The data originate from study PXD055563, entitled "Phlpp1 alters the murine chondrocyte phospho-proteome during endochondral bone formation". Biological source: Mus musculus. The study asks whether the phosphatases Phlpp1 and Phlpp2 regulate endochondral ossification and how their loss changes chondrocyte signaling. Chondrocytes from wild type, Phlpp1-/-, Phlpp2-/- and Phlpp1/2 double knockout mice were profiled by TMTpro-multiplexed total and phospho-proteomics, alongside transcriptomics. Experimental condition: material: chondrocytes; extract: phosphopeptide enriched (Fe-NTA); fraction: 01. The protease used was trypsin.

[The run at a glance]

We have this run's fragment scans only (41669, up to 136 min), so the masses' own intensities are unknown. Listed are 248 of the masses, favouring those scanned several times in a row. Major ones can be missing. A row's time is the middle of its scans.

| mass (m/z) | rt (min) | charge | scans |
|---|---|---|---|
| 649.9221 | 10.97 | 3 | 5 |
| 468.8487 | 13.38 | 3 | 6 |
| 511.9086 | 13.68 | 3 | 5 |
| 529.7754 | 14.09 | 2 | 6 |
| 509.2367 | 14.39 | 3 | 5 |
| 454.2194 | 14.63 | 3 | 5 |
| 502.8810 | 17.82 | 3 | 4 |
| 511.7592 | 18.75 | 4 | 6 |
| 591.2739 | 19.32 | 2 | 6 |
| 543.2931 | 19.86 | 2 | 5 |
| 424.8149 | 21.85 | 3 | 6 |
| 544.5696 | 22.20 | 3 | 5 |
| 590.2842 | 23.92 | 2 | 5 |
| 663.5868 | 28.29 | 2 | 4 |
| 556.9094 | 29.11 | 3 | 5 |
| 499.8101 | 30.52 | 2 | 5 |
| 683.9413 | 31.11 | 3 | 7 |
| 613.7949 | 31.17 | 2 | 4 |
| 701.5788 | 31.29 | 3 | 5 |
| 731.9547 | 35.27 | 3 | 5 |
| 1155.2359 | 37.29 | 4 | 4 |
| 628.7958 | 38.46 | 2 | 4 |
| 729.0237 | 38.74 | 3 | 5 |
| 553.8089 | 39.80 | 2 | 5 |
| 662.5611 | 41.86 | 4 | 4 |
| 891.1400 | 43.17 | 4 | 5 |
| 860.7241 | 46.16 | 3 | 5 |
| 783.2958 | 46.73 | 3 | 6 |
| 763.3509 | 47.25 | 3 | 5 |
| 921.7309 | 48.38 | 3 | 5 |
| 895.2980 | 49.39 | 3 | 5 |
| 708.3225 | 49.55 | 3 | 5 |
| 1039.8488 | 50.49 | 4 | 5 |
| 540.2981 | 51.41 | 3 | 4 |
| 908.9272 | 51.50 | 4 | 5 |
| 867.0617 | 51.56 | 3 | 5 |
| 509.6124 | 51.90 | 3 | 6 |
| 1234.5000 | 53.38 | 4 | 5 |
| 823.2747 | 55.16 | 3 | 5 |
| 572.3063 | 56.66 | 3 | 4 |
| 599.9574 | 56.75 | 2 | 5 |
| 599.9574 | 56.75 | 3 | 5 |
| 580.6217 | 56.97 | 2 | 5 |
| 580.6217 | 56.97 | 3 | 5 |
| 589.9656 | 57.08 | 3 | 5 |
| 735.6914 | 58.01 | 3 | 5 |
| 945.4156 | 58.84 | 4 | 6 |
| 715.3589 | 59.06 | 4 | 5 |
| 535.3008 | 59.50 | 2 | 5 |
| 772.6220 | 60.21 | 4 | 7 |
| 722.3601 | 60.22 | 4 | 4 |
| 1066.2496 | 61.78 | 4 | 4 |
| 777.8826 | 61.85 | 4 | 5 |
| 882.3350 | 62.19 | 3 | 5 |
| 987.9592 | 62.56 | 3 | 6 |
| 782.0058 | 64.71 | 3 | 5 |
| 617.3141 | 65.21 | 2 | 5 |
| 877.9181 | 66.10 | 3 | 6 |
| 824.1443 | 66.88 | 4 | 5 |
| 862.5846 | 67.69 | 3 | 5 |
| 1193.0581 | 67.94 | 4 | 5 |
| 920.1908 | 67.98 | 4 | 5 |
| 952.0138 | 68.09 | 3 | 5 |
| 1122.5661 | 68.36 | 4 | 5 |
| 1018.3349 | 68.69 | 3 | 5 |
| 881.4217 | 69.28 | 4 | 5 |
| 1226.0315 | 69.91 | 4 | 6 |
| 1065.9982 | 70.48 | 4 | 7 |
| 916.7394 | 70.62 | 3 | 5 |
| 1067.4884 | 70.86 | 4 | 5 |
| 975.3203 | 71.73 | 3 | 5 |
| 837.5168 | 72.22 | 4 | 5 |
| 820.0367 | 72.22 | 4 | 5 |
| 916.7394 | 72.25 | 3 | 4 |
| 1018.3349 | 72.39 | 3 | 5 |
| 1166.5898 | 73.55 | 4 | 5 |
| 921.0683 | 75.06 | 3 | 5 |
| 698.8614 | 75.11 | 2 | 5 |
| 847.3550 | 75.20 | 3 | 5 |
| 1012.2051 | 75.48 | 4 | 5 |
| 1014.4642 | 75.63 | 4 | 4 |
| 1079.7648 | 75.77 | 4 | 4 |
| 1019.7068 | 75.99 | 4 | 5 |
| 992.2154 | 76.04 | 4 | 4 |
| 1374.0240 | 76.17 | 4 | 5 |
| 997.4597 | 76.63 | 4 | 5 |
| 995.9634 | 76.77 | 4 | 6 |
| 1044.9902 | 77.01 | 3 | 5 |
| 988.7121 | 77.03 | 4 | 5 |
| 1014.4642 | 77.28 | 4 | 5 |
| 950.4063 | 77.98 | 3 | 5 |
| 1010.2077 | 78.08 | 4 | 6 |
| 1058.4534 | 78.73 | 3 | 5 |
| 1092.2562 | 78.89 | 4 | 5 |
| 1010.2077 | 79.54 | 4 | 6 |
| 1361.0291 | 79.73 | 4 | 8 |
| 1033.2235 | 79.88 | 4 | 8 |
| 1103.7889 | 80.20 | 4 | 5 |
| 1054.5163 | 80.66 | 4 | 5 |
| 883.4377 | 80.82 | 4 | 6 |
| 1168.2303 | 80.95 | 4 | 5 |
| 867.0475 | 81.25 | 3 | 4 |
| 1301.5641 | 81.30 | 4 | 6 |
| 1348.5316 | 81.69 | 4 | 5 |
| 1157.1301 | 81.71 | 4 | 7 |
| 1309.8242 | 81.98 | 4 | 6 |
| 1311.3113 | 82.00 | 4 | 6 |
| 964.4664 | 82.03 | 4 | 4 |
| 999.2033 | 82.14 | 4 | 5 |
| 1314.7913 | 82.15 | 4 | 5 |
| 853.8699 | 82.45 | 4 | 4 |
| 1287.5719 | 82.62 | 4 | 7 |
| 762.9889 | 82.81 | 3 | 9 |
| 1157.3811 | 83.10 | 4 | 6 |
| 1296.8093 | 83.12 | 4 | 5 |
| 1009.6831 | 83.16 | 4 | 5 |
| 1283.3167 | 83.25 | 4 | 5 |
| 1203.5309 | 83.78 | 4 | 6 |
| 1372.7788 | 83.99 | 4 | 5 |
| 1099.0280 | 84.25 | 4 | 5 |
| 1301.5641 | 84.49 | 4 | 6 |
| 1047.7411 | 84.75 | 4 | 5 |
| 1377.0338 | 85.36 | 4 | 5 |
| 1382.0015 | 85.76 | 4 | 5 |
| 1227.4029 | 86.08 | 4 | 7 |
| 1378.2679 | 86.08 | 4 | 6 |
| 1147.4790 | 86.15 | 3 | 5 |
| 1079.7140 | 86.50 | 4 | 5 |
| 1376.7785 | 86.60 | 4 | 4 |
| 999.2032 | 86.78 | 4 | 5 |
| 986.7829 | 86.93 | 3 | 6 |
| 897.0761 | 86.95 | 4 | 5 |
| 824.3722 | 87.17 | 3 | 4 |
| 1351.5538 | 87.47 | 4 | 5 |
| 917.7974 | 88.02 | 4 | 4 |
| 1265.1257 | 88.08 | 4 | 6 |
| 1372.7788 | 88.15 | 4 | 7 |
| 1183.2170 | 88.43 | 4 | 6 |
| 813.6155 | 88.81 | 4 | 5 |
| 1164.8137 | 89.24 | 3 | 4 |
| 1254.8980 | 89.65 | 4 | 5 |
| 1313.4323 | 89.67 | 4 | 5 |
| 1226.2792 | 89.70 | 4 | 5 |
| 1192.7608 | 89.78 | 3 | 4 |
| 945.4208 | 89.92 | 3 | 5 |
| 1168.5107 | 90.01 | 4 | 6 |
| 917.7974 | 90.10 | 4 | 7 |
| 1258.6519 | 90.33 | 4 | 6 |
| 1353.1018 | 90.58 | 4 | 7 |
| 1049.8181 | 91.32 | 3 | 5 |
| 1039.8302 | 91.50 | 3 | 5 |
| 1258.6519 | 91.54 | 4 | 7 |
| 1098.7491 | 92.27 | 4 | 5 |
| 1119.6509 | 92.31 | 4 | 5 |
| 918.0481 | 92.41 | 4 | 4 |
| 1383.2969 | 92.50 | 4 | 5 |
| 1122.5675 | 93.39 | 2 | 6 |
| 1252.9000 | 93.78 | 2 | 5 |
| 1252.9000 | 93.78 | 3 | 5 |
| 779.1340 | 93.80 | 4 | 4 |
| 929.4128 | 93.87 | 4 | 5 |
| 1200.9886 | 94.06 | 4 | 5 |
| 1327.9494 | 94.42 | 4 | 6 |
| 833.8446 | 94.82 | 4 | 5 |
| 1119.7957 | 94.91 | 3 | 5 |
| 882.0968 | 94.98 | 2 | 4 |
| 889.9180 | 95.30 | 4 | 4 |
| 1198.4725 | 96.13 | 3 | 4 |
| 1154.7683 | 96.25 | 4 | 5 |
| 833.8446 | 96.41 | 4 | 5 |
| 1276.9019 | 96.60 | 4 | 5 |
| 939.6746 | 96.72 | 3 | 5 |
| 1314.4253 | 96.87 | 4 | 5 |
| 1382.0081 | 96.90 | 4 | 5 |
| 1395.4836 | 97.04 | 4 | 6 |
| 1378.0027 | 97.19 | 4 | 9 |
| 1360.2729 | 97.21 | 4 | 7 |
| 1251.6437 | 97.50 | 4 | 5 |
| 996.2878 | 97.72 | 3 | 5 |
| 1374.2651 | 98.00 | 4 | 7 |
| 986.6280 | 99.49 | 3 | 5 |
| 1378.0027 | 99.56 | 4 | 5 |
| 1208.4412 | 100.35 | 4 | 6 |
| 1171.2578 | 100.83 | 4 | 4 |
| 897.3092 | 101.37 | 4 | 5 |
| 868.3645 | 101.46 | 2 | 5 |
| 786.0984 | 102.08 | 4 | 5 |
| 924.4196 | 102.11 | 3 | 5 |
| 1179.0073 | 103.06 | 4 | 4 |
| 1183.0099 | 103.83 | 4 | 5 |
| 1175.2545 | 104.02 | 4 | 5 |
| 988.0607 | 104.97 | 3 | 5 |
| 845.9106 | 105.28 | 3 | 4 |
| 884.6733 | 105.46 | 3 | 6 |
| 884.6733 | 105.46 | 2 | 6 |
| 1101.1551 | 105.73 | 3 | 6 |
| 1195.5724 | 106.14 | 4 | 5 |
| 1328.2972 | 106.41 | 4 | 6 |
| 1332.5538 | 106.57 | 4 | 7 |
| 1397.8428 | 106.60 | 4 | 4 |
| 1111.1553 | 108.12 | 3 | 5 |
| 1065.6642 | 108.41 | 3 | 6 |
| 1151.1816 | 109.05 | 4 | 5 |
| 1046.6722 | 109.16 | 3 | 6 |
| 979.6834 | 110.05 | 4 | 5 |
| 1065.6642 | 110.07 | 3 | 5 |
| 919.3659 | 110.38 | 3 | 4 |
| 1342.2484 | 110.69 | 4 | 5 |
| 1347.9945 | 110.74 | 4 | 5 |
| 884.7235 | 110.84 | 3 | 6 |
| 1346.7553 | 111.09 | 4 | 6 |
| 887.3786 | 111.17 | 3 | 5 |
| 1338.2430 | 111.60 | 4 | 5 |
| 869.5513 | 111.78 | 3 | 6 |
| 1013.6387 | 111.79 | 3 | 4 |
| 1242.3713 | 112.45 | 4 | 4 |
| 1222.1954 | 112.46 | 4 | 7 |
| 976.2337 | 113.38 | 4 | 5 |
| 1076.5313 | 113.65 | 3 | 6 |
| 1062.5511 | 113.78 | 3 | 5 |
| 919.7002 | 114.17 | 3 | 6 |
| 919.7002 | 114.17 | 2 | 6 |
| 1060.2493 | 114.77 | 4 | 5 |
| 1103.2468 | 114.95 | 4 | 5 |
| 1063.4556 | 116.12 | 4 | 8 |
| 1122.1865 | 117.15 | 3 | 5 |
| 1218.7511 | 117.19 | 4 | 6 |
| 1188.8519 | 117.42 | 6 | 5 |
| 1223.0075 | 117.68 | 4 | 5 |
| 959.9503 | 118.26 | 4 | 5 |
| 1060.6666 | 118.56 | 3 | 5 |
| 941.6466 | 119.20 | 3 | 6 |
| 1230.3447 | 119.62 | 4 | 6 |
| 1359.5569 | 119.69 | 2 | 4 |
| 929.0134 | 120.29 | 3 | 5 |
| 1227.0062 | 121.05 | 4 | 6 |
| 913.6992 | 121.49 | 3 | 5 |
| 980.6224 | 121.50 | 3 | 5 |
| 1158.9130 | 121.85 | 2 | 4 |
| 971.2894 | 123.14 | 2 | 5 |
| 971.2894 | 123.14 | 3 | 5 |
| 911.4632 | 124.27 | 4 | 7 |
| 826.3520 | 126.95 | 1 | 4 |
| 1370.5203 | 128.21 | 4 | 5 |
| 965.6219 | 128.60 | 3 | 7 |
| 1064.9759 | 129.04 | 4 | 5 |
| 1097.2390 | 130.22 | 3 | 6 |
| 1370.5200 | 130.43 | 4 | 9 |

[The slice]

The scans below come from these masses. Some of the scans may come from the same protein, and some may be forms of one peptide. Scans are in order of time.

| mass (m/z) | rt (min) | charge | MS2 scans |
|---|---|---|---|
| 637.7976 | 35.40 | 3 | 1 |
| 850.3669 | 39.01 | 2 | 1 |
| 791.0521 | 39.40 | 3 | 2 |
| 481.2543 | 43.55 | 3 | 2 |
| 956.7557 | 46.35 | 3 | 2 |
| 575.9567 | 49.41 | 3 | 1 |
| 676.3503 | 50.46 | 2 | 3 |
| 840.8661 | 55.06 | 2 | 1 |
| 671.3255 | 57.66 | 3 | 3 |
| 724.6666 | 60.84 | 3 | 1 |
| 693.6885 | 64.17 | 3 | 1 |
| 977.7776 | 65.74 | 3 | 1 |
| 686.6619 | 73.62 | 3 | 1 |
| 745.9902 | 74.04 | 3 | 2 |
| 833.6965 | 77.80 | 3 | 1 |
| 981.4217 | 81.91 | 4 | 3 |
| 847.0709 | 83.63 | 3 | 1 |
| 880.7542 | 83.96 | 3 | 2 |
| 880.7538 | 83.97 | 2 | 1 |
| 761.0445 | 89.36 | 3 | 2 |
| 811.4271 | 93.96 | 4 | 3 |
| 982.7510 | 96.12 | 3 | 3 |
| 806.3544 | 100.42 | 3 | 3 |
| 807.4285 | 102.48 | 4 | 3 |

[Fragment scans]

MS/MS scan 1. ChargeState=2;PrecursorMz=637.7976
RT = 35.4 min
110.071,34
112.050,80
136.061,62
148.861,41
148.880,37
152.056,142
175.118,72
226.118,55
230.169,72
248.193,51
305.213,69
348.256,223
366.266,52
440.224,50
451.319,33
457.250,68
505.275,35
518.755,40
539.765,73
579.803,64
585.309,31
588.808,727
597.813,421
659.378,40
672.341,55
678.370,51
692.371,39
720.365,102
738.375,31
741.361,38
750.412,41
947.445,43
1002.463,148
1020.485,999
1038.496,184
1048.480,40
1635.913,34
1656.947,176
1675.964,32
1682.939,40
Assignment: [+304.2071]-MS[+79.9663]SGAPQGR 98%
Protein: Nuclear mitotic apparatus protein 1 (Numa1, E9Q7G0)
Identified fragments: 175.118 (y1), 457.250 (y4), 585.309 (y6), 672.341 (y7), 440.224 (y4-NH3), 741.361 (y8-H3PO4), 505.275 (b2-H3PO4), 720.365 (b5-H3PO4), 588.808 (precursor-H3PO4++), 226.118 (internal GAP), 305.213 (whole tag)

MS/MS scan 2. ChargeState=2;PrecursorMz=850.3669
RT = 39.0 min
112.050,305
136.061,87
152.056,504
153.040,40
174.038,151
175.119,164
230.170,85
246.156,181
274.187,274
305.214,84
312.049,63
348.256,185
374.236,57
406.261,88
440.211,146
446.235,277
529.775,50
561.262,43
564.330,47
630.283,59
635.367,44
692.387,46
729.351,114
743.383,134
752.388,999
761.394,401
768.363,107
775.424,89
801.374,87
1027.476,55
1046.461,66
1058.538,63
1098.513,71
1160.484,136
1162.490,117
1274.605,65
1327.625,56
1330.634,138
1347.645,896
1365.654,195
Assignment: [+304.2071]-TASAGT[+79.9663]VS[+79.9663]DAEAR 99%
Protein: Ras association (RalGDS/AF-6) and pleckstrin homology domains 1 (Raph1, F2Z3U3)
Identified fragments: 175.119 (y1), 246.156 (y2), 446.235 (y4), 561.262 (y5), 406.261 (b1), 564.330 (b3), 635.367 (b4), 692.387 (b5), 630.283 (y6-H3PO4), 729.351 (y7-H3PO4), 775.424 (b6-H3PO4), 801.374 (precursor-H3PO4++), 305.214 (whole tag)

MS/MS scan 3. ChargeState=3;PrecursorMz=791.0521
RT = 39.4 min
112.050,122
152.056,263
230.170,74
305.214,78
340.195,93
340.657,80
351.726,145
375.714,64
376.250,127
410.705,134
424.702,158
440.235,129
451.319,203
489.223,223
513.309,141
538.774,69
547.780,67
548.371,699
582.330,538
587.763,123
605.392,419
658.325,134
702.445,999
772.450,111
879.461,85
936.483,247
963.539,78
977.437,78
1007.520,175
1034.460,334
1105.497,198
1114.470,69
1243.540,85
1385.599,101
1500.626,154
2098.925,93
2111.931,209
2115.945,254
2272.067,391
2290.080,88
Assignment: [+304.2071]-AHS[+79.9663]PAEGASSESSSPGPK[+304.2071] 99%
Protein: Folliculin (Flcn, Q8QZS3)
Identified fragments: 451.319 (y1), 548.371 (y2), 605.392 (y3), 702.445 (y4), 351.726 (y4++), 963.539 (y7), 376.250 (b1), 513.309 (b2), 340.657 (b3++), 424.702 (b5++), 977.437 (b6), 489.223 (b6++), 1034.460 (b7), 1105.497 (b8), 772.450 (y5-NH3), 582.330 (b3-H3PO4), 340.195 (b4-H3PO4++), 375.714 (b5-H3PO4++), 879.461 (b6-H3PO4), 440.235 (b6-H3PO4++), 936.483 (b7-H3PO4), 1007.520 (b8-H3PO4), 547.780 (b9-H3PO4++), 587.763 (b9-H2O++), 305.214 (whole tag)

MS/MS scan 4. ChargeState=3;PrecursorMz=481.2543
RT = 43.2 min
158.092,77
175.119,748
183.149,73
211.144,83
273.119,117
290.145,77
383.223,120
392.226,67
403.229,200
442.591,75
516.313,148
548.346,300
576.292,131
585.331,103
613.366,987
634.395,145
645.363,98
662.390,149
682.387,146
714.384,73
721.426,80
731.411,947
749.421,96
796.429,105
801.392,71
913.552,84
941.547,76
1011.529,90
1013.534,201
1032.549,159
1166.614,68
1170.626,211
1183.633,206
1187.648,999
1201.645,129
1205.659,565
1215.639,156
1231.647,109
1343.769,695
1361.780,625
Assignment: [+304.2071]-SRNS[+79.9663]PLLDR 99%
Protein: Serine/threonine-protein kinase MARK2 (Mark2, Q05512)
Identified fragments: 175.119 (y1), 290.145 (y2), 403.229 (y3), 516.313 (y4), 613.366 (y5), 548.346 (b2), 662.390 (b3), 158.092 (y1-NH3), 273.119 (y2-NH3), 682.387 (y6-H3PO4), 796.429 (y7-H3PO4), 645.363 (b3-NH3), 731.411 (b4-H3PO4), 941.547 (b6-H3PO4), 585.331 (b8-H3PO4++), 634.395 (a3), 183.149 (internal PL-CO), 211.144 (internal PL)

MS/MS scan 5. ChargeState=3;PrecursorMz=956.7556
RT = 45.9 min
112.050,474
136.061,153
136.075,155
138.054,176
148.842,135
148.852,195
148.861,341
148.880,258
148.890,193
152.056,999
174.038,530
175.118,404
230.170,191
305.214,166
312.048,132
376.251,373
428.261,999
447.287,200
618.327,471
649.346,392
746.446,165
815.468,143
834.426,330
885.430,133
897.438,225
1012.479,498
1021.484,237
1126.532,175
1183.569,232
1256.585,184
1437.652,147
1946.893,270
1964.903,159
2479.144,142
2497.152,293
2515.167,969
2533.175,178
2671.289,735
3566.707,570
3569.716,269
Assignment: [+304.2071]-AASDGQYENQS[+79.9663]PEATSPRS[+79.9663]PGVR 65%; alternatively [+304.2071]-AASDGQYENQS[+79.9663]PEATS[+79.9663]PRSPGVR 20%
The doubt is over which residue is modified.
Protein: Tensin-1 (Tns1, E9Q0S6)
Identified fragments for the leading candidate: 175.118 (y1), 428.261 (y4), 376.251 (b1), 447.287 (b2), 649.346 (b4), 834.426 (b6), 1126.532 (b8), 618.327 (y12-H3PO4++), 1437.652 (b11-H3PO4), 136.075 (imm(Y)), 305.214 (whole tag)

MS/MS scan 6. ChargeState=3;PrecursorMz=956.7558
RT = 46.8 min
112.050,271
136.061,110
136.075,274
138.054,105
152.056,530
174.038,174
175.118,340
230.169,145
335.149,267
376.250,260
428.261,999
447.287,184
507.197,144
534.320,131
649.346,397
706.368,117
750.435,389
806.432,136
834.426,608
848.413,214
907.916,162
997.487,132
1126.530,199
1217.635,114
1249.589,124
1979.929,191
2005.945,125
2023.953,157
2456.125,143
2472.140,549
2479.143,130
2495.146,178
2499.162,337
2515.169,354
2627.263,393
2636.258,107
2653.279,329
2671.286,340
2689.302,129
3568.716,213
Assignment: [+304.2071]-AASDGQYENQSPEATS[+79.9663]PRS[+79.9663]PGVR 90%; alternatively [+304.2071]-AASDGQYENQS[+79.9663]PEATSPRS[+79.9663]PGVR 5%
The doubt is over which residue is modified.
Protein: Tensin-1 (Tns1, E9Q0S6)
Identified fragments for the leading candidate: 175.118 (y1), 428.261 (y4), 848.413 (y7), 376.250 (b1), 447.287 (b2), 534.320 (b3), 649.346 (b4), 706.368 (b5), 834.426 (b6), 997.487 (b7), 1126.530 (b8), 750.435 (y7-H3PO4), 806.432 (a6), 136.075 (imm(Y))

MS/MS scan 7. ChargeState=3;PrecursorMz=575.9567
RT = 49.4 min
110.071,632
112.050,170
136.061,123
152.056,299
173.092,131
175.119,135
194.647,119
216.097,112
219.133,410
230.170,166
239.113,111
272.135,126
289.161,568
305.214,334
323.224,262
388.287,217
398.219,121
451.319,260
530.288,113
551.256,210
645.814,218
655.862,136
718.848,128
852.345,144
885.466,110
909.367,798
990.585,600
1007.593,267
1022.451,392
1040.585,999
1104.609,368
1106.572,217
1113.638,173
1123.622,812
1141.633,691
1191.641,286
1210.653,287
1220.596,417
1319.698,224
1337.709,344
Assignment: [+304.2071]-SS[+79.9663]DK[+304.2071]DSQATV 60%; alternatively [+304.2071]-S[+79.9663]SDK[+304.2071]DSQATV 30%; alternatively [+304.2071]-SSDK[+304.2071]DS[+79.9663]QATV 5%
The doubt is over which residue is modified.
Protein: Solute carrier family 23 member 2 (Slc23a2, Q9EPR4)
Identified fragments for the leading candidate: 219.133 (y2), 1106.572 (b4), 718.848 (b7++), 1123.622 (b5-H3PO4), 1210.653 (b6-H3PO4), 645.814 (b6-H2O++), 305.214 (whole tag)

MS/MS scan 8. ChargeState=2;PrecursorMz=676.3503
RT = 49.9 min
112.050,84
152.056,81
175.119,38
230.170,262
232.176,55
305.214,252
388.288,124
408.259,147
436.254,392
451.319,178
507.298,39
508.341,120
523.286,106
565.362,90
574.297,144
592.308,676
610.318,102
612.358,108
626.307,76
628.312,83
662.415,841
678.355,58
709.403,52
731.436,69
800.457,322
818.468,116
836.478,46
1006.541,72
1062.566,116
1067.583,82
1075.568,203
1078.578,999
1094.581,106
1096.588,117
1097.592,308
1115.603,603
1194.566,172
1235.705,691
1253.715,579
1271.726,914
Assignment: [+304.2071]-MSS[+79.9663]PGGK[+304.2071] 99%
Protein: Ras association (RalGDS/AF-6) and pleckstrin homology domains 1 (Raph1, F2Z3U3)
Identified fragments: 451.319 (y1), 508.341 (y2), 565.362 (y3), 662.415 (y4), 436.254 (b1), 523.286 (b2), 731.436 (y5-H3PO4), 818.468 (y6-H3PO4), 592.308 (b3-H3PO4), 408.259 (a1), 305.214 (whole tag)

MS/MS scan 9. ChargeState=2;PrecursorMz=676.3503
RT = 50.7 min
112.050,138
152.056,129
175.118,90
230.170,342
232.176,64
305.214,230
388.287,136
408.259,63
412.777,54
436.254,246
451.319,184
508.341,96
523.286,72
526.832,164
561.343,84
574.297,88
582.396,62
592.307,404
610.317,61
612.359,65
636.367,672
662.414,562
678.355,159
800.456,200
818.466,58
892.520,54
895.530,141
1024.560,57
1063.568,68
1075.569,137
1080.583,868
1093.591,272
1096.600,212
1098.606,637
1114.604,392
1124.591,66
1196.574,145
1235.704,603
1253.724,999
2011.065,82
Same precursor as scan 8. Recurring here: scan 8's b1, b2, y1, y2 and y4.
Assignment: [+304.2071]-MSS[+79.9663]PGGK[+304.2071] 99%
Protein: Ras association (RalGDS/AF-6) and pleckstrin homology domains 1 (Raph1, F2Z3U3)
Identified fragments: 451.319 (y1), 508.341 (y2), 662.414 (y4), 436.254 (b1), 523.286 (b2), 818.466 (y6-H3PO4), 592.307 (b3-H3PO4), 408.259 (a1), 305.214 (whole tag)

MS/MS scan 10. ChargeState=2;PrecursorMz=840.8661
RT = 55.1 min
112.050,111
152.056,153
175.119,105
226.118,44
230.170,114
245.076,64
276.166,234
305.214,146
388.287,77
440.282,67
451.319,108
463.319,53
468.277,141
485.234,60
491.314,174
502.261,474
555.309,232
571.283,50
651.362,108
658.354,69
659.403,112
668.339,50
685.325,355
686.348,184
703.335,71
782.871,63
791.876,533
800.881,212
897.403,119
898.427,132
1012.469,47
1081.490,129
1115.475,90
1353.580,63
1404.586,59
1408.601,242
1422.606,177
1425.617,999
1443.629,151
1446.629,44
Assignment: [+304.2071]-YSMPDNS[+79.9663]PETR 99%
Protein: Tensin-1 (Tns1, E9Q0S6)
Identified fragments: 175.119 (y1), 276.166 (y2), 502.261 (y4), 468.277 (b1), 555.309 (b2), 686.348 (b3), 898.427 (b5), 1012.469 (b6), 485.234 (y4-NH3), 571.283 (y5-H3PO4), 685.325 (y6-H3PO4), 897.403 (y8-H3PO4), 1115.475 (y10-H3PO4), 668.339 (b3-H2O), 1081.490 (b7-H3PO4), 440.282 (a1), 658.354 (a3), 791.876 (precursor-H3PO4++), 305.214 (whole tag)

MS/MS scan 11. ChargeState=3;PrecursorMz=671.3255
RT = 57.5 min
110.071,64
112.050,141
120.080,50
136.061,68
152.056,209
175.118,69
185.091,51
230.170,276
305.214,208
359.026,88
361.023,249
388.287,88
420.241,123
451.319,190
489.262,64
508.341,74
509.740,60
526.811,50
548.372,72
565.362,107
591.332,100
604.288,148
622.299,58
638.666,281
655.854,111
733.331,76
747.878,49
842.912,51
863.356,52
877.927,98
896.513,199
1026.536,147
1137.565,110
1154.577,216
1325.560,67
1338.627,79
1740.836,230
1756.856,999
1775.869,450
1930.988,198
Assignment: [+304.2071]-DS[+79.9663]DEERPSFGGK[+304.2071] 99%
Protein: Tuftelin-interacting protein 11 (Tfip11, Q9ERA6)
Identified fragments: 451.319 (y1), 508.341 (y2), 565.362 (y3), 896.513 (y6), 526.811 (y7++), 591.332 (y8++), 655.854 (y9++), 420.241 (b1), 747.878 (y11-H3PO4++), 489.262 (b2-H3PO4), 604.288 (b3-H3PO4), 733.331 (b4-H3PO4), 509.740 (b6-H3PO4++), 638.666 (precursor-H3PO4+++), 120.080 (imm(F)), 305.214 (whole tag)

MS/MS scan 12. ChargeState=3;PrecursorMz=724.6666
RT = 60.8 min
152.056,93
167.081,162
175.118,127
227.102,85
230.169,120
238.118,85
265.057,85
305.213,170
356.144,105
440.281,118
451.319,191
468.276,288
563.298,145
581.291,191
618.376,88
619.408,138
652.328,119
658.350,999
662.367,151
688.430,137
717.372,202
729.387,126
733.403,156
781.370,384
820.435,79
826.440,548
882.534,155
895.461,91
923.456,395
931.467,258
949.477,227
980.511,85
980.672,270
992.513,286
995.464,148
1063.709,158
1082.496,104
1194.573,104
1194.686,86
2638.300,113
Assignment: [+304.2071]-M[+15.9949]EAEVDSPS[+79.9663]PAPSLGER 99%
Protein: Chromodomain helicase DNA binding protein 3 (Chd3, B1AR17)
Identified fragments: 175.118 (y1), 658.350 (y6), 729.387 (y7), 826.440 (y8), 581.291 (b2), 652.328 (b3), 781.370 (b4), 995.464 (b6), 1082.496 (b7), 895.461 (y9-H3PO4), 992.513 (y10-H3PO4), 1194.573 (y12-H3PO4), 717.372 (b4-CH4SO), 931.467 (b6-CH4SO), 265.057 (internal PS[+79.9663]), 305.213 (whole tag)

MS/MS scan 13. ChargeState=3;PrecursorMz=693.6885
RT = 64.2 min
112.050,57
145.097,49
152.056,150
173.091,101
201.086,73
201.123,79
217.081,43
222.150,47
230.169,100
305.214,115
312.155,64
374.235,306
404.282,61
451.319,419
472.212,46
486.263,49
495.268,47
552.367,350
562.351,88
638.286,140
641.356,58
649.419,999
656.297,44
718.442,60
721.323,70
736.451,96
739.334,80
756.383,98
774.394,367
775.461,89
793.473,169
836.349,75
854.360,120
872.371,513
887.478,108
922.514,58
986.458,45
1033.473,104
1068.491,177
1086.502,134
Assignment: [+304.2071]-S[+79.9663]PSTDITAEGSPTK[+304.2071] 99%
Protein: Potassium voltage-gated channel subfamily KQT member 5 (Kcnq5, Q9JK45)
Identified fragments: 451.319 (y1), 552.367 (y2), 649.419 (y3), 736.451 (y4), 793.473 (y5), 922.514 (y6), 472.212 (b1), 656.297 (b3), 872.371 (b5), 1086.502 (b7), 718.442 (y4-H2O), 775.461 (y5-H2O), 638.286 (b3-H2O), 739.334 (b4-H2O), 774.394 (b5-H3PO4), 854.360 (b5-H2O), 887.478 (b6-H3PO4), 1068.491 (b7-H2O), 145.097 (internal TA-CO), 173.091 (internal TA), 201.086 (internal AE), 217.081 (internal TD), 305.214 (whole tag)

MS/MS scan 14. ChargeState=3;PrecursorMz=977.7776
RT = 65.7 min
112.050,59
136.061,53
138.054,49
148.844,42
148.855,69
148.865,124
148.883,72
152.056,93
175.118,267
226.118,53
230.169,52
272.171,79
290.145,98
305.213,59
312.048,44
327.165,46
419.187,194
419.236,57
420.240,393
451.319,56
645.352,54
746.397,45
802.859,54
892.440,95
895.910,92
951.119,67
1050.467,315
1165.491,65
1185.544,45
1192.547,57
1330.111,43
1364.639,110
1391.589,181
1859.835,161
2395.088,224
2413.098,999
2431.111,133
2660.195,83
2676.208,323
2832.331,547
Assignment: [+304.2071]-DPQTLDS[+79.9663]SVGRPEDSSLTQDEDR 95%
Protein: Macrophage colony-stimulating factor 1 (Csf1, P07141)
Identified fragments: 175.118 (y1), 290.145 (y2), 419.187 (y3), 1050.467 (y9), 1165.491 (y10), 1391.589 (y12), 802.859 (y14++), 895.910 (y16++), 420.240 (b1), 645.352 (b3), 746.397 (b4), 1859.835 (y17-H3PO4), 892.440 (b14-H3PO4++), 1330.111 (b22-H3PO4++), 327.165 (internal PQT), 305.213 (whole tag)

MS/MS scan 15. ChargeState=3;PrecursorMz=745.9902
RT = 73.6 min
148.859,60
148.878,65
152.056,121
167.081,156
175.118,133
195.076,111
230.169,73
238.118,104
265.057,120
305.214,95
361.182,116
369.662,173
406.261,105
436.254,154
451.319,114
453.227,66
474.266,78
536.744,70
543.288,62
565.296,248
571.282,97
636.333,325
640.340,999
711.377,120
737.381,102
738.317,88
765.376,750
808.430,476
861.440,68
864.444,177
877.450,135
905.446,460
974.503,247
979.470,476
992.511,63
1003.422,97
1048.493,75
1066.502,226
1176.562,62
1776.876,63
Assignment: [+304.2071]-MEAEVDSPS[+79.9663]PAPS[+79.9663]LGER 95%
Protein: Chromodomain helicase DNA binding protein 3 (Chd3, B1AR17)
Identified fragments: 175.118 (y1), 361.182 (y3), 474.266 (y4), 738.317 (y6), 369.662 (y6++), 436.254 (b1), 565.296 (b2), 636.333 (b3), 765.376 (b4), 864.444 (b5), 979.470 (b6), 1066.502 (b7), 543.288 (y5-H3PO4), 640.340 (y6-H3PO4), 711.377 (y7-H3PO4), 808.430 (y8-H3PO4), 536.744 (y10-H3PO4++), 1048.493 (b7-H2O), 737.381 (a4), 265.057 (internal PS[+79.9663]), 305.214 (whole tag)

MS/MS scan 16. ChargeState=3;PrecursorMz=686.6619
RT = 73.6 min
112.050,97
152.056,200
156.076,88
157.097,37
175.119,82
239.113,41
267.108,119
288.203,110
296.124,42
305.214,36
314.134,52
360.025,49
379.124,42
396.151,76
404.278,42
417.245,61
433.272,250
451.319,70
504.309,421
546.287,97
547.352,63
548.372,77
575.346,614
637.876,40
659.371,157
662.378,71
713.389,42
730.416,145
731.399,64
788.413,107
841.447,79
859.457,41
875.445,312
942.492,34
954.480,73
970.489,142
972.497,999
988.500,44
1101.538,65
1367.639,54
Assignment: [+304.2071]-QAASS[+79.9663]QEPSELEELR 95%
Protein: Nuclear mitotic apparatus protein 1 (Numa1, E9Q7G0)
Identified fragments: 175.119 (y1), 288.203 (y2), 417.245 (y3), 546.287 (y4), 659.371 (y5), 788.413 (y6), 875.445 (y7), 972.497 (y8), 1101.538 (y9), 433.272 (b1), 504.309 (b2), 575.346 (b3), 662.378 (b4), 954.480 (y8-H2O), 731.399 (b5-H3PO4), 859.457 (b6-H3PO4), 988.500 (b7-H3PO4), 547.352 (a3), 296.124 (internal EPS-H2O), 314.134 (internal EPS), 305.214 (whole tag)

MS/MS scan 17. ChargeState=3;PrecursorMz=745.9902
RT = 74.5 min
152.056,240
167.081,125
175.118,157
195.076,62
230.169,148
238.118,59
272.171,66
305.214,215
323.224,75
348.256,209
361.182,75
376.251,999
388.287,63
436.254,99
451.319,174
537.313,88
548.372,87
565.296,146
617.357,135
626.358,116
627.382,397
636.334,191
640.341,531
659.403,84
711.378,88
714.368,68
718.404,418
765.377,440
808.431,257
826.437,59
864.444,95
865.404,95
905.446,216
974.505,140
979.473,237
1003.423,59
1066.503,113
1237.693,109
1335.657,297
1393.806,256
Same precursor as scan 15. Recurring here: scan 15's b2, b3, b4, b5, b6, b7, y1 and y3.
Assignment: [+304.2071]-MEAEVDSPS[+79.9663]PAPS[+79.9663]LGER 95%; alternatively [+304.2071]-MEAEVDS[+79.9663]PSPAPS[+79.9663]LGER 5%
The doubt is over which residue is modified.
Protein: Chromodomain helicase DNA binding protein 3 (Chd3, B1AR17)
Identified fragments for the leading candidate: 175.118 (y1), 361.182 (y3), 436.254 (b1), 565.296 (b2), 636.334 (b3), 765.377 (b4), 864.444 (b5), 979.473 (b6), 1066.503 (b7), 640.341 (y6-H3PO4), 711.378 (y7-H3PO4), 808.431 (y8-H3PO4), 305.214 (whole tag)

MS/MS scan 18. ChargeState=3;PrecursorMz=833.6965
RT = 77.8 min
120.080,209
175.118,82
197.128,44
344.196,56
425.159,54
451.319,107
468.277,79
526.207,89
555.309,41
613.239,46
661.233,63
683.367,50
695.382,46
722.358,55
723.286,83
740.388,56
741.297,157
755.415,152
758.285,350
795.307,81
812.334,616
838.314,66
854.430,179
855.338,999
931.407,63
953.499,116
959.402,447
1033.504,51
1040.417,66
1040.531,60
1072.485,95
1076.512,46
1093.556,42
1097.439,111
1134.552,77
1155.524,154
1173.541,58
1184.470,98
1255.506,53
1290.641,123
Assignment: [+42.0106]-MNHTSQAFITAASGGQPPNY[+79.9663]ER 99%
Protein: Interferon-induced transmembrane protein 3 (Ifitm3, Q9CQW9)
Identified fragments: 175.118 (y1), 661.233 (y4), 758.285 (y5), 855.338 (y6), 1040.417 (y8), 1097.439 (y9), 1184.470 (y10), 1255.506 (y11), 425.159 (b3), 526.207 (b4), 613.239 (b5), 741.297 (b6), 812.334 (b7), 959.402 (b8), 1072.485 (b9), 1173.541 (b10), 838.314 (y6-NH3), 723.286 (b6-H2O), 795.307 (b7-NH3), 1155.524 (b10-H2O), 931.407 (a8), 120.080 (imm(F))

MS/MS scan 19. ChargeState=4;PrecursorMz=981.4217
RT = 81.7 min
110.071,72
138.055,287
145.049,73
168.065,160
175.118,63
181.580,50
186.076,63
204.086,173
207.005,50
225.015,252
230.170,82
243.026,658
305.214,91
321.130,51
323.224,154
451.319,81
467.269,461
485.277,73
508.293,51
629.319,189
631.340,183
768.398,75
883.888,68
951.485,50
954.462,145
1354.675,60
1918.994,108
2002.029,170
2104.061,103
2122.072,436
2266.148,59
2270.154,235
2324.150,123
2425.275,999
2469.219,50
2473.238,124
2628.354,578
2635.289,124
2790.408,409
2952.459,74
Assignment: [+304.2071]-YYHGELSYLNVTR plus an N-glycan near 2002 Da; its composition is open, taking the precursor as the M+2 isotope peak 90%
Protein: Cathepsin D (Ctsd, P18242)
Identified fragments: 175.118 (y1), 631.340 (b2), 768.398 (b3), 954.462 (b5), 138.055 (ox HexNAc fragment), 168.065 (ox HexNAc-2H2O), 186.076 (ox HexNAc-H2O), 204.086 (ox HexNAc), 1918.994 (Y0), 2122.072 (Y1), 110.071 (imm(H)), 305.214 (whole tag)

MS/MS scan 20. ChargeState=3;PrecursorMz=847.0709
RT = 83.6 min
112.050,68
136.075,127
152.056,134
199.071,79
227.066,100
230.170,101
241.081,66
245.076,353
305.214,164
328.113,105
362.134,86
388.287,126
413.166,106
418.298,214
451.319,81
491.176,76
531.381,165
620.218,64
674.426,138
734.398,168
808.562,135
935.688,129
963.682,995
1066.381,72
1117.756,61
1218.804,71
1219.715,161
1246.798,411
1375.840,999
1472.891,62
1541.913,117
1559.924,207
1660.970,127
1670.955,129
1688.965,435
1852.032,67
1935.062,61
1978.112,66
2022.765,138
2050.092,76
Assignment: [+304.2071]-LLK[+304.2071]PGEEPSEYT[+79.9663]DEED 95%
Protein: Membrane-associated progesterone receptor component 2 (Pgrmc2, Q80UU9)
Identified fragments: 418.298 (b1), 531.381 (b2), 963.682 (b3), 1117.756 (b5), 1246.798 (b6), 1375.840 (b7), 1472.891 (b8), 1559.924 (b9), 1688.965 (b10), 1852.032 (b11), 245.076 (y2-H2O), 1066.381 (y9-H3PO4), 1541.913 (b9-H2O), 1670.955 (b10-H2O), 1935.062 (b12-H3PO4), 2050.092 (b13-H3PO4), 935.688 (a3), 1218.804 (a6), 1660.970 (a10), 413.166 (internal PGEE), 136.075 (imm(Y)), 305.214 (whole tag)

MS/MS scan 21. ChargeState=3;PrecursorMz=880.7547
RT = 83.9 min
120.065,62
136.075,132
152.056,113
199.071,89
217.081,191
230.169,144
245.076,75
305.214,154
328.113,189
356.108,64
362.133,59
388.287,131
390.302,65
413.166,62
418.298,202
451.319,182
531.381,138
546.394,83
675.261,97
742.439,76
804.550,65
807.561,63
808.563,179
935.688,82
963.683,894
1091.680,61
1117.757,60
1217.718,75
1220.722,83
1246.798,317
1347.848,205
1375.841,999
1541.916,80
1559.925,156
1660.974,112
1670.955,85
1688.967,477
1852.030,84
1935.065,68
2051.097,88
Relative to scan 20, this peptide measures about 101.05 Da heavier. The peaks in common include scan 20's b2, b3, b5, b6, b7, b9, b10 and b11.
Assignment: [+304.2071]-LLK[+304.2071]PGEEPSEYT[+79.9663]DEEDT 95%
Protein: Membrane-associated progesterone receptor component 2 (Pgrmc2, Q80UU9)
Identified fragments: 120.065 (y1), 418.298 (b1), 531.381 (b2), 963.683 (b3), 1117.757 (b5), 1246.798 (b6), 1375.841 (b7), 1559.925 (b9), 1688.967 (b10), 1852.030 (b11), 217.081 (y2-H2O), 1541.916 (b9-H2O), 1670.955 (b10-H2O), 1935.065 (b12-H3PO4), 390.302 (a1), 935.688 (a3), 1347.848 (a7), 1660.974 (a10), 245.076 (internal DE), 413.166 (internal PGEE), 546.394 (internal LK[+304.2071]), 136.075 (imm(Y)), 305.214 (whole tag)

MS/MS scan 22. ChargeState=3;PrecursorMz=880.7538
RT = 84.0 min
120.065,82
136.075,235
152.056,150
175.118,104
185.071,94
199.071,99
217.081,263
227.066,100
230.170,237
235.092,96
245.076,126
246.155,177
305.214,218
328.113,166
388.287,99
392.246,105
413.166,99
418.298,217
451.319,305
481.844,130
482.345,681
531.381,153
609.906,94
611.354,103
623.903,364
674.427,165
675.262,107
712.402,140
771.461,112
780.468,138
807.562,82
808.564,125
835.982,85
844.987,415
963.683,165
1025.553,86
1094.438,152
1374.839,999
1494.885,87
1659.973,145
Same precursor as scan 21 and at about the same time. A modification may sit on another residue here, which would move the fragments between the two sites. Shared peaks include scan 21's b1, b2, b3 and y1.
Assignment: [+304.2071]-LLK[+304.2071]PGEEPS[+79.9663]EYTDEEDT 60%; alternatively [+304.2071]-LLK[+304.2071]PGEEPSEYT[+79.9663]DEEDT 30%; alternatively [+304.2071]-LLK[+304.2071]PGEEPSEY[+79.9663]TDEEDT 5%
The doubt is over which residue is modified.
Protein: Membrane-associated progesterone receptor component 2 (Pgrmc2, Q80UU9)
Identified fragments for the leading candidate: 120.065 (y1), 235.092 (y2), 418.298 (b1), 531.381 (b2), 963.683 (b3), 482.345 (b3++), 623.903 (b6++), 217.081 (y2-H2O), 771.461 (b9-H3PO4++), 835.982 (b10-H3PO4++), 1025.553 (b13-H3PO4++), 413.166 (internal PGEE), 136.075 (imm(Y)), 305.214 (whole tag)

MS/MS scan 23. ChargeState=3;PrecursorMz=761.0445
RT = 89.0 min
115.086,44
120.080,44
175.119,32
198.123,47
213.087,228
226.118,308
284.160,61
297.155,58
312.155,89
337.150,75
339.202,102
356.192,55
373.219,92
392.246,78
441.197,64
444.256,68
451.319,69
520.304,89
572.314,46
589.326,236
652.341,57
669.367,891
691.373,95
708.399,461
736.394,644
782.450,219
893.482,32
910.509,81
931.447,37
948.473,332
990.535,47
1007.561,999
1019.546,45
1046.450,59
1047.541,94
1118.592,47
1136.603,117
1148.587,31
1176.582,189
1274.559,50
Assignment: [+304.2071]-SQS[+79.9663]FPDVEPQLPQAPTR 99%
Protein: Tensin-1 (Tns1, E9Q0S6)
Identified fragments: 175.119 (y1), 373.219 (y3), 444.256 (y4), 572.314 (y5), 669.367 (y6), 782.450 (y7), 910.509 (y8), 1007.561 (y9), 1136.603 (y10), 392.246 (b1), 520.304 (b2), 1046.450 (b6), 1274.559 (b8), 356.192 (y3-NH3), 652.341 (y6-NH3), 893.482 (y8-NH3), 990.535 (y9-NH3), 1118.592 (y10-H2O), 589.326 (b3-H3PO4), 736.394 (b4-H3PO4), 948.473 (b6-H3PO4), 1047.541 (b7-H3PO4), 1176.582 (b8-H3PO4), 198.123 (internal PQ-CO), 213.087 (internal PD), 226.118 (internal PQ), 297.155 (internal PQA), 312.155 (internal PDV), 339.202 (internal PQL), 441.197 (internal PDVE), 120.080 (imm(F))

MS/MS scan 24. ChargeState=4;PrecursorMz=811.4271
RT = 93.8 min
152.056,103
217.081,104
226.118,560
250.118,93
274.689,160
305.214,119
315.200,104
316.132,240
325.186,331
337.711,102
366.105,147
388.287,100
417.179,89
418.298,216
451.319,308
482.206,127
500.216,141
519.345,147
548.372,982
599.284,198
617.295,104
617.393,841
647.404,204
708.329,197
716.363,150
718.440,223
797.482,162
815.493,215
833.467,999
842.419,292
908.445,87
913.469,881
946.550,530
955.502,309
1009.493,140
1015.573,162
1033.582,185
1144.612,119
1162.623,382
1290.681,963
Assignment: [+304.2071]-LTQADISEQPAM[+15.9949]TTVVPQVPTS[+79.9663]PK[+304.2071] 98%
Protein: Ras association (RalGDS/AF-6) and pleckstrin homology domains 1 (Raph1, F2Z3U3)
Identified fragments: 451.319 (y1), 548.372 (y2), 274.689 (y2++), 913.469 (y5), 418.298 (b1), 519.345 (b2), 647.404 (b3), 718.440 (b4), 833.467 (b5), 946.550 (b6), 1033.582 (b7), 1162.623 (b8), 1290.681 (b9), 617.393 (y3-H3PO4), 815.493 (y5-H3PO4), 1015.573 (b7-H2O), 1144.612 (b8-H2O), 217.081 (internal SE), 226.118 (internal QP), 316.132 (internal PAM[+15.9949]), 325.186 (internal VPQ), 366.105 (internal PTS[+79.9663]), 417.179 (internal PAM[+15.9949]T), 617.295 (internal PAM[+15.9949]TTV), 305.214 (whole tag)

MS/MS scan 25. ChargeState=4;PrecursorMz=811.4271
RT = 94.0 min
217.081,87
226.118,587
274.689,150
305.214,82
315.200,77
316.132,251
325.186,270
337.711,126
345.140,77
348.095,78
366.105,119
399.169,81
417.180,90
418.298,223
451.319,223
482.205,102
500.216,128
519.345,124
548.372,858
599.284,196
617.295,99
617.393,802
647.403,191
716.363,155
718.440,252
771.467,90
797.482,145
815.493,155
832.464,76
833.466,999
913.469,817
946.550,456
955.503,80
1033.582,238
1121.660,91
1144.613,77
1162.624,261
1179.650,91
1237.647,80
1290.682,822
Same precursor as scan 24 and at about the same time. The peaks in common include that scan's b6, b7, b8, b9, y1, y2, y2++ and y5.
Assignment: [+304.2071]-LTQADISEQPAM[+15.9949]TTVVPQVPTS[+79.9663]PK[+304.2071] 99%
Protein: Ras association (RalGDS/AF-6) and pleckstrin homology domains 1 (Raph1, F2Z3U3)
Identified fragments: 451.319 (y1), 548.372 (y2), 274.689 (y2++), 913.469 (y5), 1237.647 (y8), 418.298 (b1), 519.345 (b2), 647.403 (b3), 718.440 (b4), 833.466 (b5), 946.550 (b6), 1033.582 (b7), 1162.624 (b8), 1290.682 (b9), 617.393 (y3-H3PO4), 815.493 (y5-H3PO4), 1144.613 (b8-H2O), 217.081 (internal SE), 226.118 (internal QP), 316.132 (internal PAM[+15.9949]), 325.186 (internal VPQ), 345.140 (internal SEQ), 348.095 (internal PTS[+79.9663]-H2O), 366.105 (internal PTS[+79.9663]), 417.180 (internal PAM[+15.9949]T), 617.295 (internal PAM[+15.9949]TTV), 305.214 (whole tag)

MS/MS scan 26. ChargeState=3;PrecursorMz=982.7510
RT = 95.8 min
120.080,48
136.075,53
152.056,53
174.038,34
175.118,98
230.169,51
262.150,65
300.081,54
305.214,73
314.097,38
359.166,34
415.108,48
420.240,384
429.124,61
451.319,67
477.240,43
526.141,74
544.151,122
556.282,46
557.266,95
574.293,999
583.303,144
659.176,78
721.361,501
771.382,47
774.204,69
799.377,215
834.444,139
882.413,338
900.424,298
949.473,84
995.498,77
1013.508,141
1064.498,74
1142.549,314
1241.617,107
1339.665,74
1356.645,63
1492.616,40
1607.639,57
Assignment: [+304.2071]-N[+0.9840]Y[+79.9663]SETIEVDDSDEDDIFPTNSR 60%; alternatively [+304.2071]-NYSETIEVDDS[+79.9663]DEDDIFPTNSR as its M+1 isotope 30%
Protein: Double-strand break repair protein MRE11 (Mre11, Q61216)
Identified fragments for the leading candidate: 175.118 (y1), 262.150 (y2), 477.240 (y4), 574.293 (y5), 721.361 (y6), 834.444 (y7), 949.473 (y8), 1064.498 (y9), 420.240 (b1), 359.166 (y3-NH3), 556.282 (y5-H2O), 557.266 (y5-NH3), 1492.616 (y13-H2O), 1607.639 (y14-H2O), 120.080 (imm(F)), 136.075 (imm(Y)), 305.214 (whole tag)

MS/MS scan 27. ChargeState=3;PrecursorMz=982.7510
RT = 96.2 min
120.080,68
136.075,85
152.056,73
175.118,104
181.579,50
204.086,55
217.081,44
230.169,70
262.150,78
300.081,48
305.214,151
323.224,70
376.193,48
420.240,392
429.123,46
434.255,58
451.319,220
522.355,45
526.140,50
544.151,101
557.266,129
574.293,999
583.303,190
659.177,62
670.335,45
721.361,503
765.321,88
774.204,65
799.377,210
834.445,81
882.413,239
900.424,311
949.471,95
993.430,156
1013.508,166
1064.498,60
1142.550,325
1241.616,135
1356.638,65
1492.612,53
Assignment: [+304.2071]-N[+0.9840]Y[+79.9663]SETIEVDDSDEDDIFPTNSR 90%
Protein: Double-strand break repair protein MRE11 (Mre11, Q61216)
Identified fragments: 175.118 (y1), 262.150 (y2), 376.193 (y3), 574.293 (y5), 721.361 (y6), 834.445 (y7), 949.471 (y8), 1064.498 (y9), 420.240 (b1), 557.266 (y5-NH3), 1492.612 (y13-H2O), 217.081 (internal SE), 120.080 (imm(F)), 136.075 (imm(Y)), 305.214 (whole tag)

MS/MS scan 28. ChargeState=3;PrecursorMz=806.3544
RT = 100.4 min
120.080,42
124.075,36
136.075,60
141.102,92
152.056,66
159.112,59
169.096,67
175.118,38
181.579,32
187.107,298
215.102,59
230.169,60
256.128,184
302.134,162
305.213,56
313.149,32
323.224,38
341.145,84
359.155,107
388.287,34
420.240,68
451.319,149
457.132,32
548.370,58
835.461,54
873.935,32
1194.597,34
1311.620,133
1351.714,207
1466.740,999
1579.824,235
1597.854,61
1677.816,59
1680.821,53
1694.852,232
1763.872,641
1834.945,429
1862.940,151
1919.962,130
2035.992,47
Assignment: [+304.2071]-DLYRPLSSDDLDS[+79.9663]VGDS[+79.9663]V 99%
Protein: Isoform 2 of Serine/threonine-protein kinase DCLK1 (Dclk1, Q9JLM8-2)
Identified fragments: 457.132 (y4), 420.240 (b1), 1351.714 (b9), 1466.740 (b10), 1579.824 (b11), 1694.852 (b12), 187.107 (y2-H3PO4), 302.134 (y3-H3PO4), 359.155 (y4-H3PO4), 835.461 (b4-NH3), 1677.816 (b12-NH3), 1763.872 (b13-H3PO4), 1862.940 (b14-H3PO4), 1919.962 (b15-H3PO4), 136.075 (imm(Y)), 305.213 (whole tag)

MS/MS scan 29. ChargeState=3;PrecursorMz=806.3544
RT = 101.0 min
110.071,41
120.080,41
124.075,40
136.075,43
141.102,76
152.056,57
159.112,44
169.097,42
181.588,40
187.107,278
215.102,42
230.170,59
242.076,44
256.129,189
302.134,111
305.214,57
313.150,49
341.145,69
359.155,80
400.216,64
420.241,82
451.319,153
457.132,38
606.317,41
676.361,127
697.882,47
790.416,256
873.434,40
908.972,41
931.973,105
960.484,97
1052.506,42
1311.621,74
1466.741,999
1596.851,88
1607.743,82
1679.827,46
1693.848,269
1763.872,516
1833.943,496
Same precursor as scan 28. The peaks in common include that scan's b1, b10 and y4.
Assignment: [+304.2071]-DLYRPLSSDDLDS[+79.9663]VGDS[+79.9663]V 90%
Protein: Isoform 2 of Serine/threonine-protein kinase DCLK1 (Dclk1, Q9JLM8-2)
Identified fragments: 457.132 (y4), 420.241 (b1), 676.361 (b9++), 1466.741 (b10), 790.416 (b11++), 187.107 (y2-H3PO4), 302.134 (y3-H3PO4), 359.155 (y4-H3PO4), 1763.872 (b13-H3PO4), 931.973 (b14-H3PO4++), 960.484 (b15-H3PO4++), 136.075 (imm(Y)), 305.214 (whole tag)

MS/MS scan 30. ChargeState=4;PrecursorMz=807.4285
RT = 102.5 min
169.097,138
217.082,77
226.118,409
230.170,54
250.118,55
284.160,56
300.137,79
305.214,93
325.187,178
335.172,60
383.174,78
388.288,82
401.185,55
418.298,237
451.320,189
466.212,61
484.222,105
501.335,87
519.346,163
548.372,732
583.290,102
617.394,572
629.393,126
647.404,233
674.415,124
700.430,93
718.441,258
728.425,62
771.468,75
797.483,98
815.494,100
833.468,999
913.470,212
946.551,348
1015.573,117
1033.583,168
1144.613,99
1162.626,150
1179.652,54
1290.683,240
Compared with scan 24, this peptide measures about 15.99 Da lighter. Recurring here: scan 24's b5, b6, b7, b8, b9, y1, y2 and y5.
Assignment: [+304.2071]-LTQADISEQPAMTTVVPQVPTS[+79.9663]PK[+304.2071] 98%
Protein: Ras association (RalGDS/AF-6) and pleckstrin homology domains 1 (Raph1, F2Z3U3)
Identified fragments: 451.320 (y1), 548.372 (y2), 913.470 (y5), 418.298 (b1), 519.346 (b2), 647.404 (b3), 718.441 (b4), 833.468 (b5), 946.551 (b6), 1033.583 (b7), 1162.626 (b8), 1290.683 (b9), 617.394 (y3-H3PO4), 815.494 (y5-H3PO4), 501.335 (b2-H2O), 629.393 (b3-H2O), 700.430 (b4-H2O), 1015.573 (b7-H2O), 1144.613 (b8-H2O), 169.097 (internal PA), 217.082 (internal SE), 226.118 (internal QP), 300.137 (internal PAM), 325.187 (internal VPQ), 401.185 (internal PAMT), 305.214 (whole tag)

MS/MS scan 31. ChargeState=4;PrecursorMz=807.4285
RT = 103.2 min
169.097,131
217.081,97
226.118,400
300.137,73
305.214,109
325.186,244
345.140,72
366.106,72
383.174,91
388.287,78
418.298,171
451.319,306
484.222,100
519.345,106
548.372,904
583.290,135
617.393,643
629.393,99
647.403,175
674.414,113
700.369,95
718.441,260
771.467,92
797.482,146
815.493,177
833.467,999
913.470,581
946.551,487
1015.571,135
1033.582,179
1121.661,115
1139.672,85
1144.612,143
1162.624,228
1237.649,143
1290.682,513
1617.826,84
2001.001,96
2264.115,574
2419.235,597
The same precursor as scan 30. Recurring here: scan 30's b5, b6, b7, b8, b9, y1, y2 and y5.
Assignment: [+304.2071]-LTQADISEQPAMTTVVPQVPTS[+79.9663]PK[+304.2071] 99%
Protein: Ras association (RalGDS/AF-6) and pleckstrin homology domains 1 (Raph1, F2Z3U3)
Identified fragments: 451.319 (y1), 548.372 (y2), 913.470 (y5), 1237.649 (y8), 418.298 (b1), 519.345 (b2), 647.403 (b3), 718.441 (b4), 833.467 (b5), 946.551 (b6), 1033.582 (b7), 1162.624 (b8), 1290.682 (b9), 617.393 (y3-H3PO4), 815.493 (y5-H3PO4), 1139.672 (y8-H3PO4), 2264.115 (y18-NH3), 629.393 (b3-H2O), 1015.571 (b7-H2O), 1144.612 (b8-H2O), 169.097 (internal PA), 217.081 (internal SE), 226.118 (internal QP), 300.137 (internal PAM), 325.186 (internal VPQ), 345.140 (internal SEQ), 366.106 (internal PTS[+79.9663]), 305.214 (whole tag)

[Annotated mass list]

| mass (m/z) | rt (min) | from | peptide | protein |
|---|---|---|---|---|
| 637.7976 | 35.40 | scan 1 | [+304.2071]-MS[+79.9663]SGAPQGR | Numa1 |
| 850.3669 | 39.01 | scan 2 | [+304.2071]-TASAGT[+79.9663]VS[+79.9663]DAEAR | Raph1 |
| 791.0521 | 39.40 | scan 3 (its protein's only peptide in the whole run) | [+304.2071]-AHS[+79.9663]PAEGASSESSSPGPK[+304.2071] | Flcn (rests on one peptide) |
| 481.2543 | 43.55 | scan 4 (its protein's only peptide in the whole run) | [+304.2071]-SRNS[+79.9663]PLLDR | Mark2 (rests on one peptide) |
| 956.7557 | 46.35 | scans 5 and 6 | [+304.2071]-AASDGQYENQSPEATS[+79.9663]PRS[+79.9663]PGVR (site uncertain) | Tns1 |
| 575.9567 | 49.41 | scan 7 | [+304.2071]-SS[+79.9663]DK[+304.2071]DSQATV (site uncertain) | Slc23a2 |
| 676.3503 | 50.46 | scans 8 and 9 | [+304.2071]-MSS[+79.9663]PGGK[+304.2071] | Raph1 |
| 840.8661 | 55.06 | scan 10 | [+304.2071]-YSMPDNS[+79.9663]PETR | Tns1 |
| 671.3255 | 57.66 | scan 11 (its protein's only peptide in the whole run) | [+304.2071]-DS[+79.9663]DEERPSFGGK[+304.2071] | Tfip11 (rests on one peptide) |
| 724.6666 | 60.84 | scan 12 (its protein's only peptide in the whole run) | [+304.2071]-M[+15.9949]EAEVDSPS[+79.9663]PAPSLGER | Chd3 (rests on one peptide) |
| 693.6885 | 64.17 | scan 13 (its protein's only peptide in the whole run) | [+304.2071]-S[+79.9663]PSTDITAEGSPTK[+304.2071] | Kcnq5 (rests on one peptide) |
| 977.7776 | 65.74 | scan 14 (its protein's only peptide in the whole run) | [+304.2071]-DPQTLDS[+79.9663]SVGRPEDSSLTQDEDR | Csf1 (rests on one peptide) |
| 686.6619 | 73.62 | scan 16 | [+304.2071]-QAASS[+79.9663]QEPSELEELR | Numa1 |
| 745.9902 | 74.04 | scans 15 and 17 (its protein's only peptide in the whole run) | [+304.2071]-MEAEVDSPS[+79.9663]PAPS[+79.9663]LGER | Chd3 (rests on one peptide) |
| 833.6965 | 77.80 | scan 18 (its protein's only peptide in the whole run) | [+42.0106]-MNHTSQAFITAASGGQPPNY[+79.9663]ER | Ifitm3 (rests on one peptide) |
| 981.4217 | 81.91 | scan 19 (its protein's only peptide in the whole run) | [+304.2071]-YYHGELSYLNVTR plus an N-glycan near 2002 Da; its composition is open, taking the precursor as the M+2 isotope peak | Ctsd (rests on one peptide) |
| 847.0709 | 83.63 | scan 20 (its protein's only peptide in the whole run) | [+304.2071]-LLK[+304.2071]PGEEPSEYT[+79.9663]DEED | Pgrmc2 (rests on one peptide) |
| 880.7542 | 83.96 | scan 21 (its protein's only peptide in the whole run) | [+304.2071]-LLK[+304.2071]PGEEPSEYT[+79.9663]DEEDT | Pgrmc2 (rests on one peptide) |
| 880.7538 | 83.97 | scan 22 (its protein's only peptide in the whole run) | [+304.2071]-LLK[+304.2071]PGEEPS[+79.9663]EYTDEEDT (site uncertain) | Pgrmc2 (rests on one peptide) |
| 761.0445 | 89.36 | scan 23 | [+304.2071]-SQS[+79.9663]FPDVEPQLPQAPTR | Tns1 |
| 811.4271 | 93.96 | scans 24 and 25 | [+304.2071]-LTQADISEQPAM[+15.9949]TTVVPQVPTS[+79.9663]PK[+304.2071] | Raph1 |
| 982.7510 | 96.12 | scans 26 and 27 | [+304.2071]-N[+0.9840]Y[+79.9663]SETIEVDDSDEDDIFPTNSR | Mre11 |
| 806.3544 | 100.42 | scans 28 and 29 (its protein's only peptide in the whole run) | [+304.2071]-DLYRPLSSDDLDS[+79.9663]VGDS[+79.9663]V | Dclk1 (rests on one peptide) |
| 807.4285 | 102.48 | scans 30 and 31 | [+304.2071]-LTQADISEQPAMTTVVPQVPTS[+79.9663]PK[+304.2071] | Raph1 |

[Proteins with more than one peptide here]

- Scans 1 and 16: 2 peptides of Nuclear mitotic apparatus protein 1 (Numa1, E9Q7G0). These scans cover residues 266-280 and 1873-1881 of its 2094 residues.
- Scans 2, 8, 9, 24, 25, 30 and 31: 3 peptides of Ras association (RalGDS/AF-6) and pleckstrin homology domains 1 (Raph1, F2Z3U3). These scans cover residues 190-202, 978-984 and 1148-1171 of its 1266 residues.
- Scans 5, 6, 10 and 23: 3 peptides of Tensin-1 (Tns1, E9Q0S6). These scans cover residues 790-806, 1052-1074 and 1593-1603 of its 1888 residues.
- Scans 20, 21 and 22: 2 peptides of Membrane-associated progesterone receptor component 2 (Pgrmc2, Q80UU9). These scans cover residues 194-210 of its 217 residues.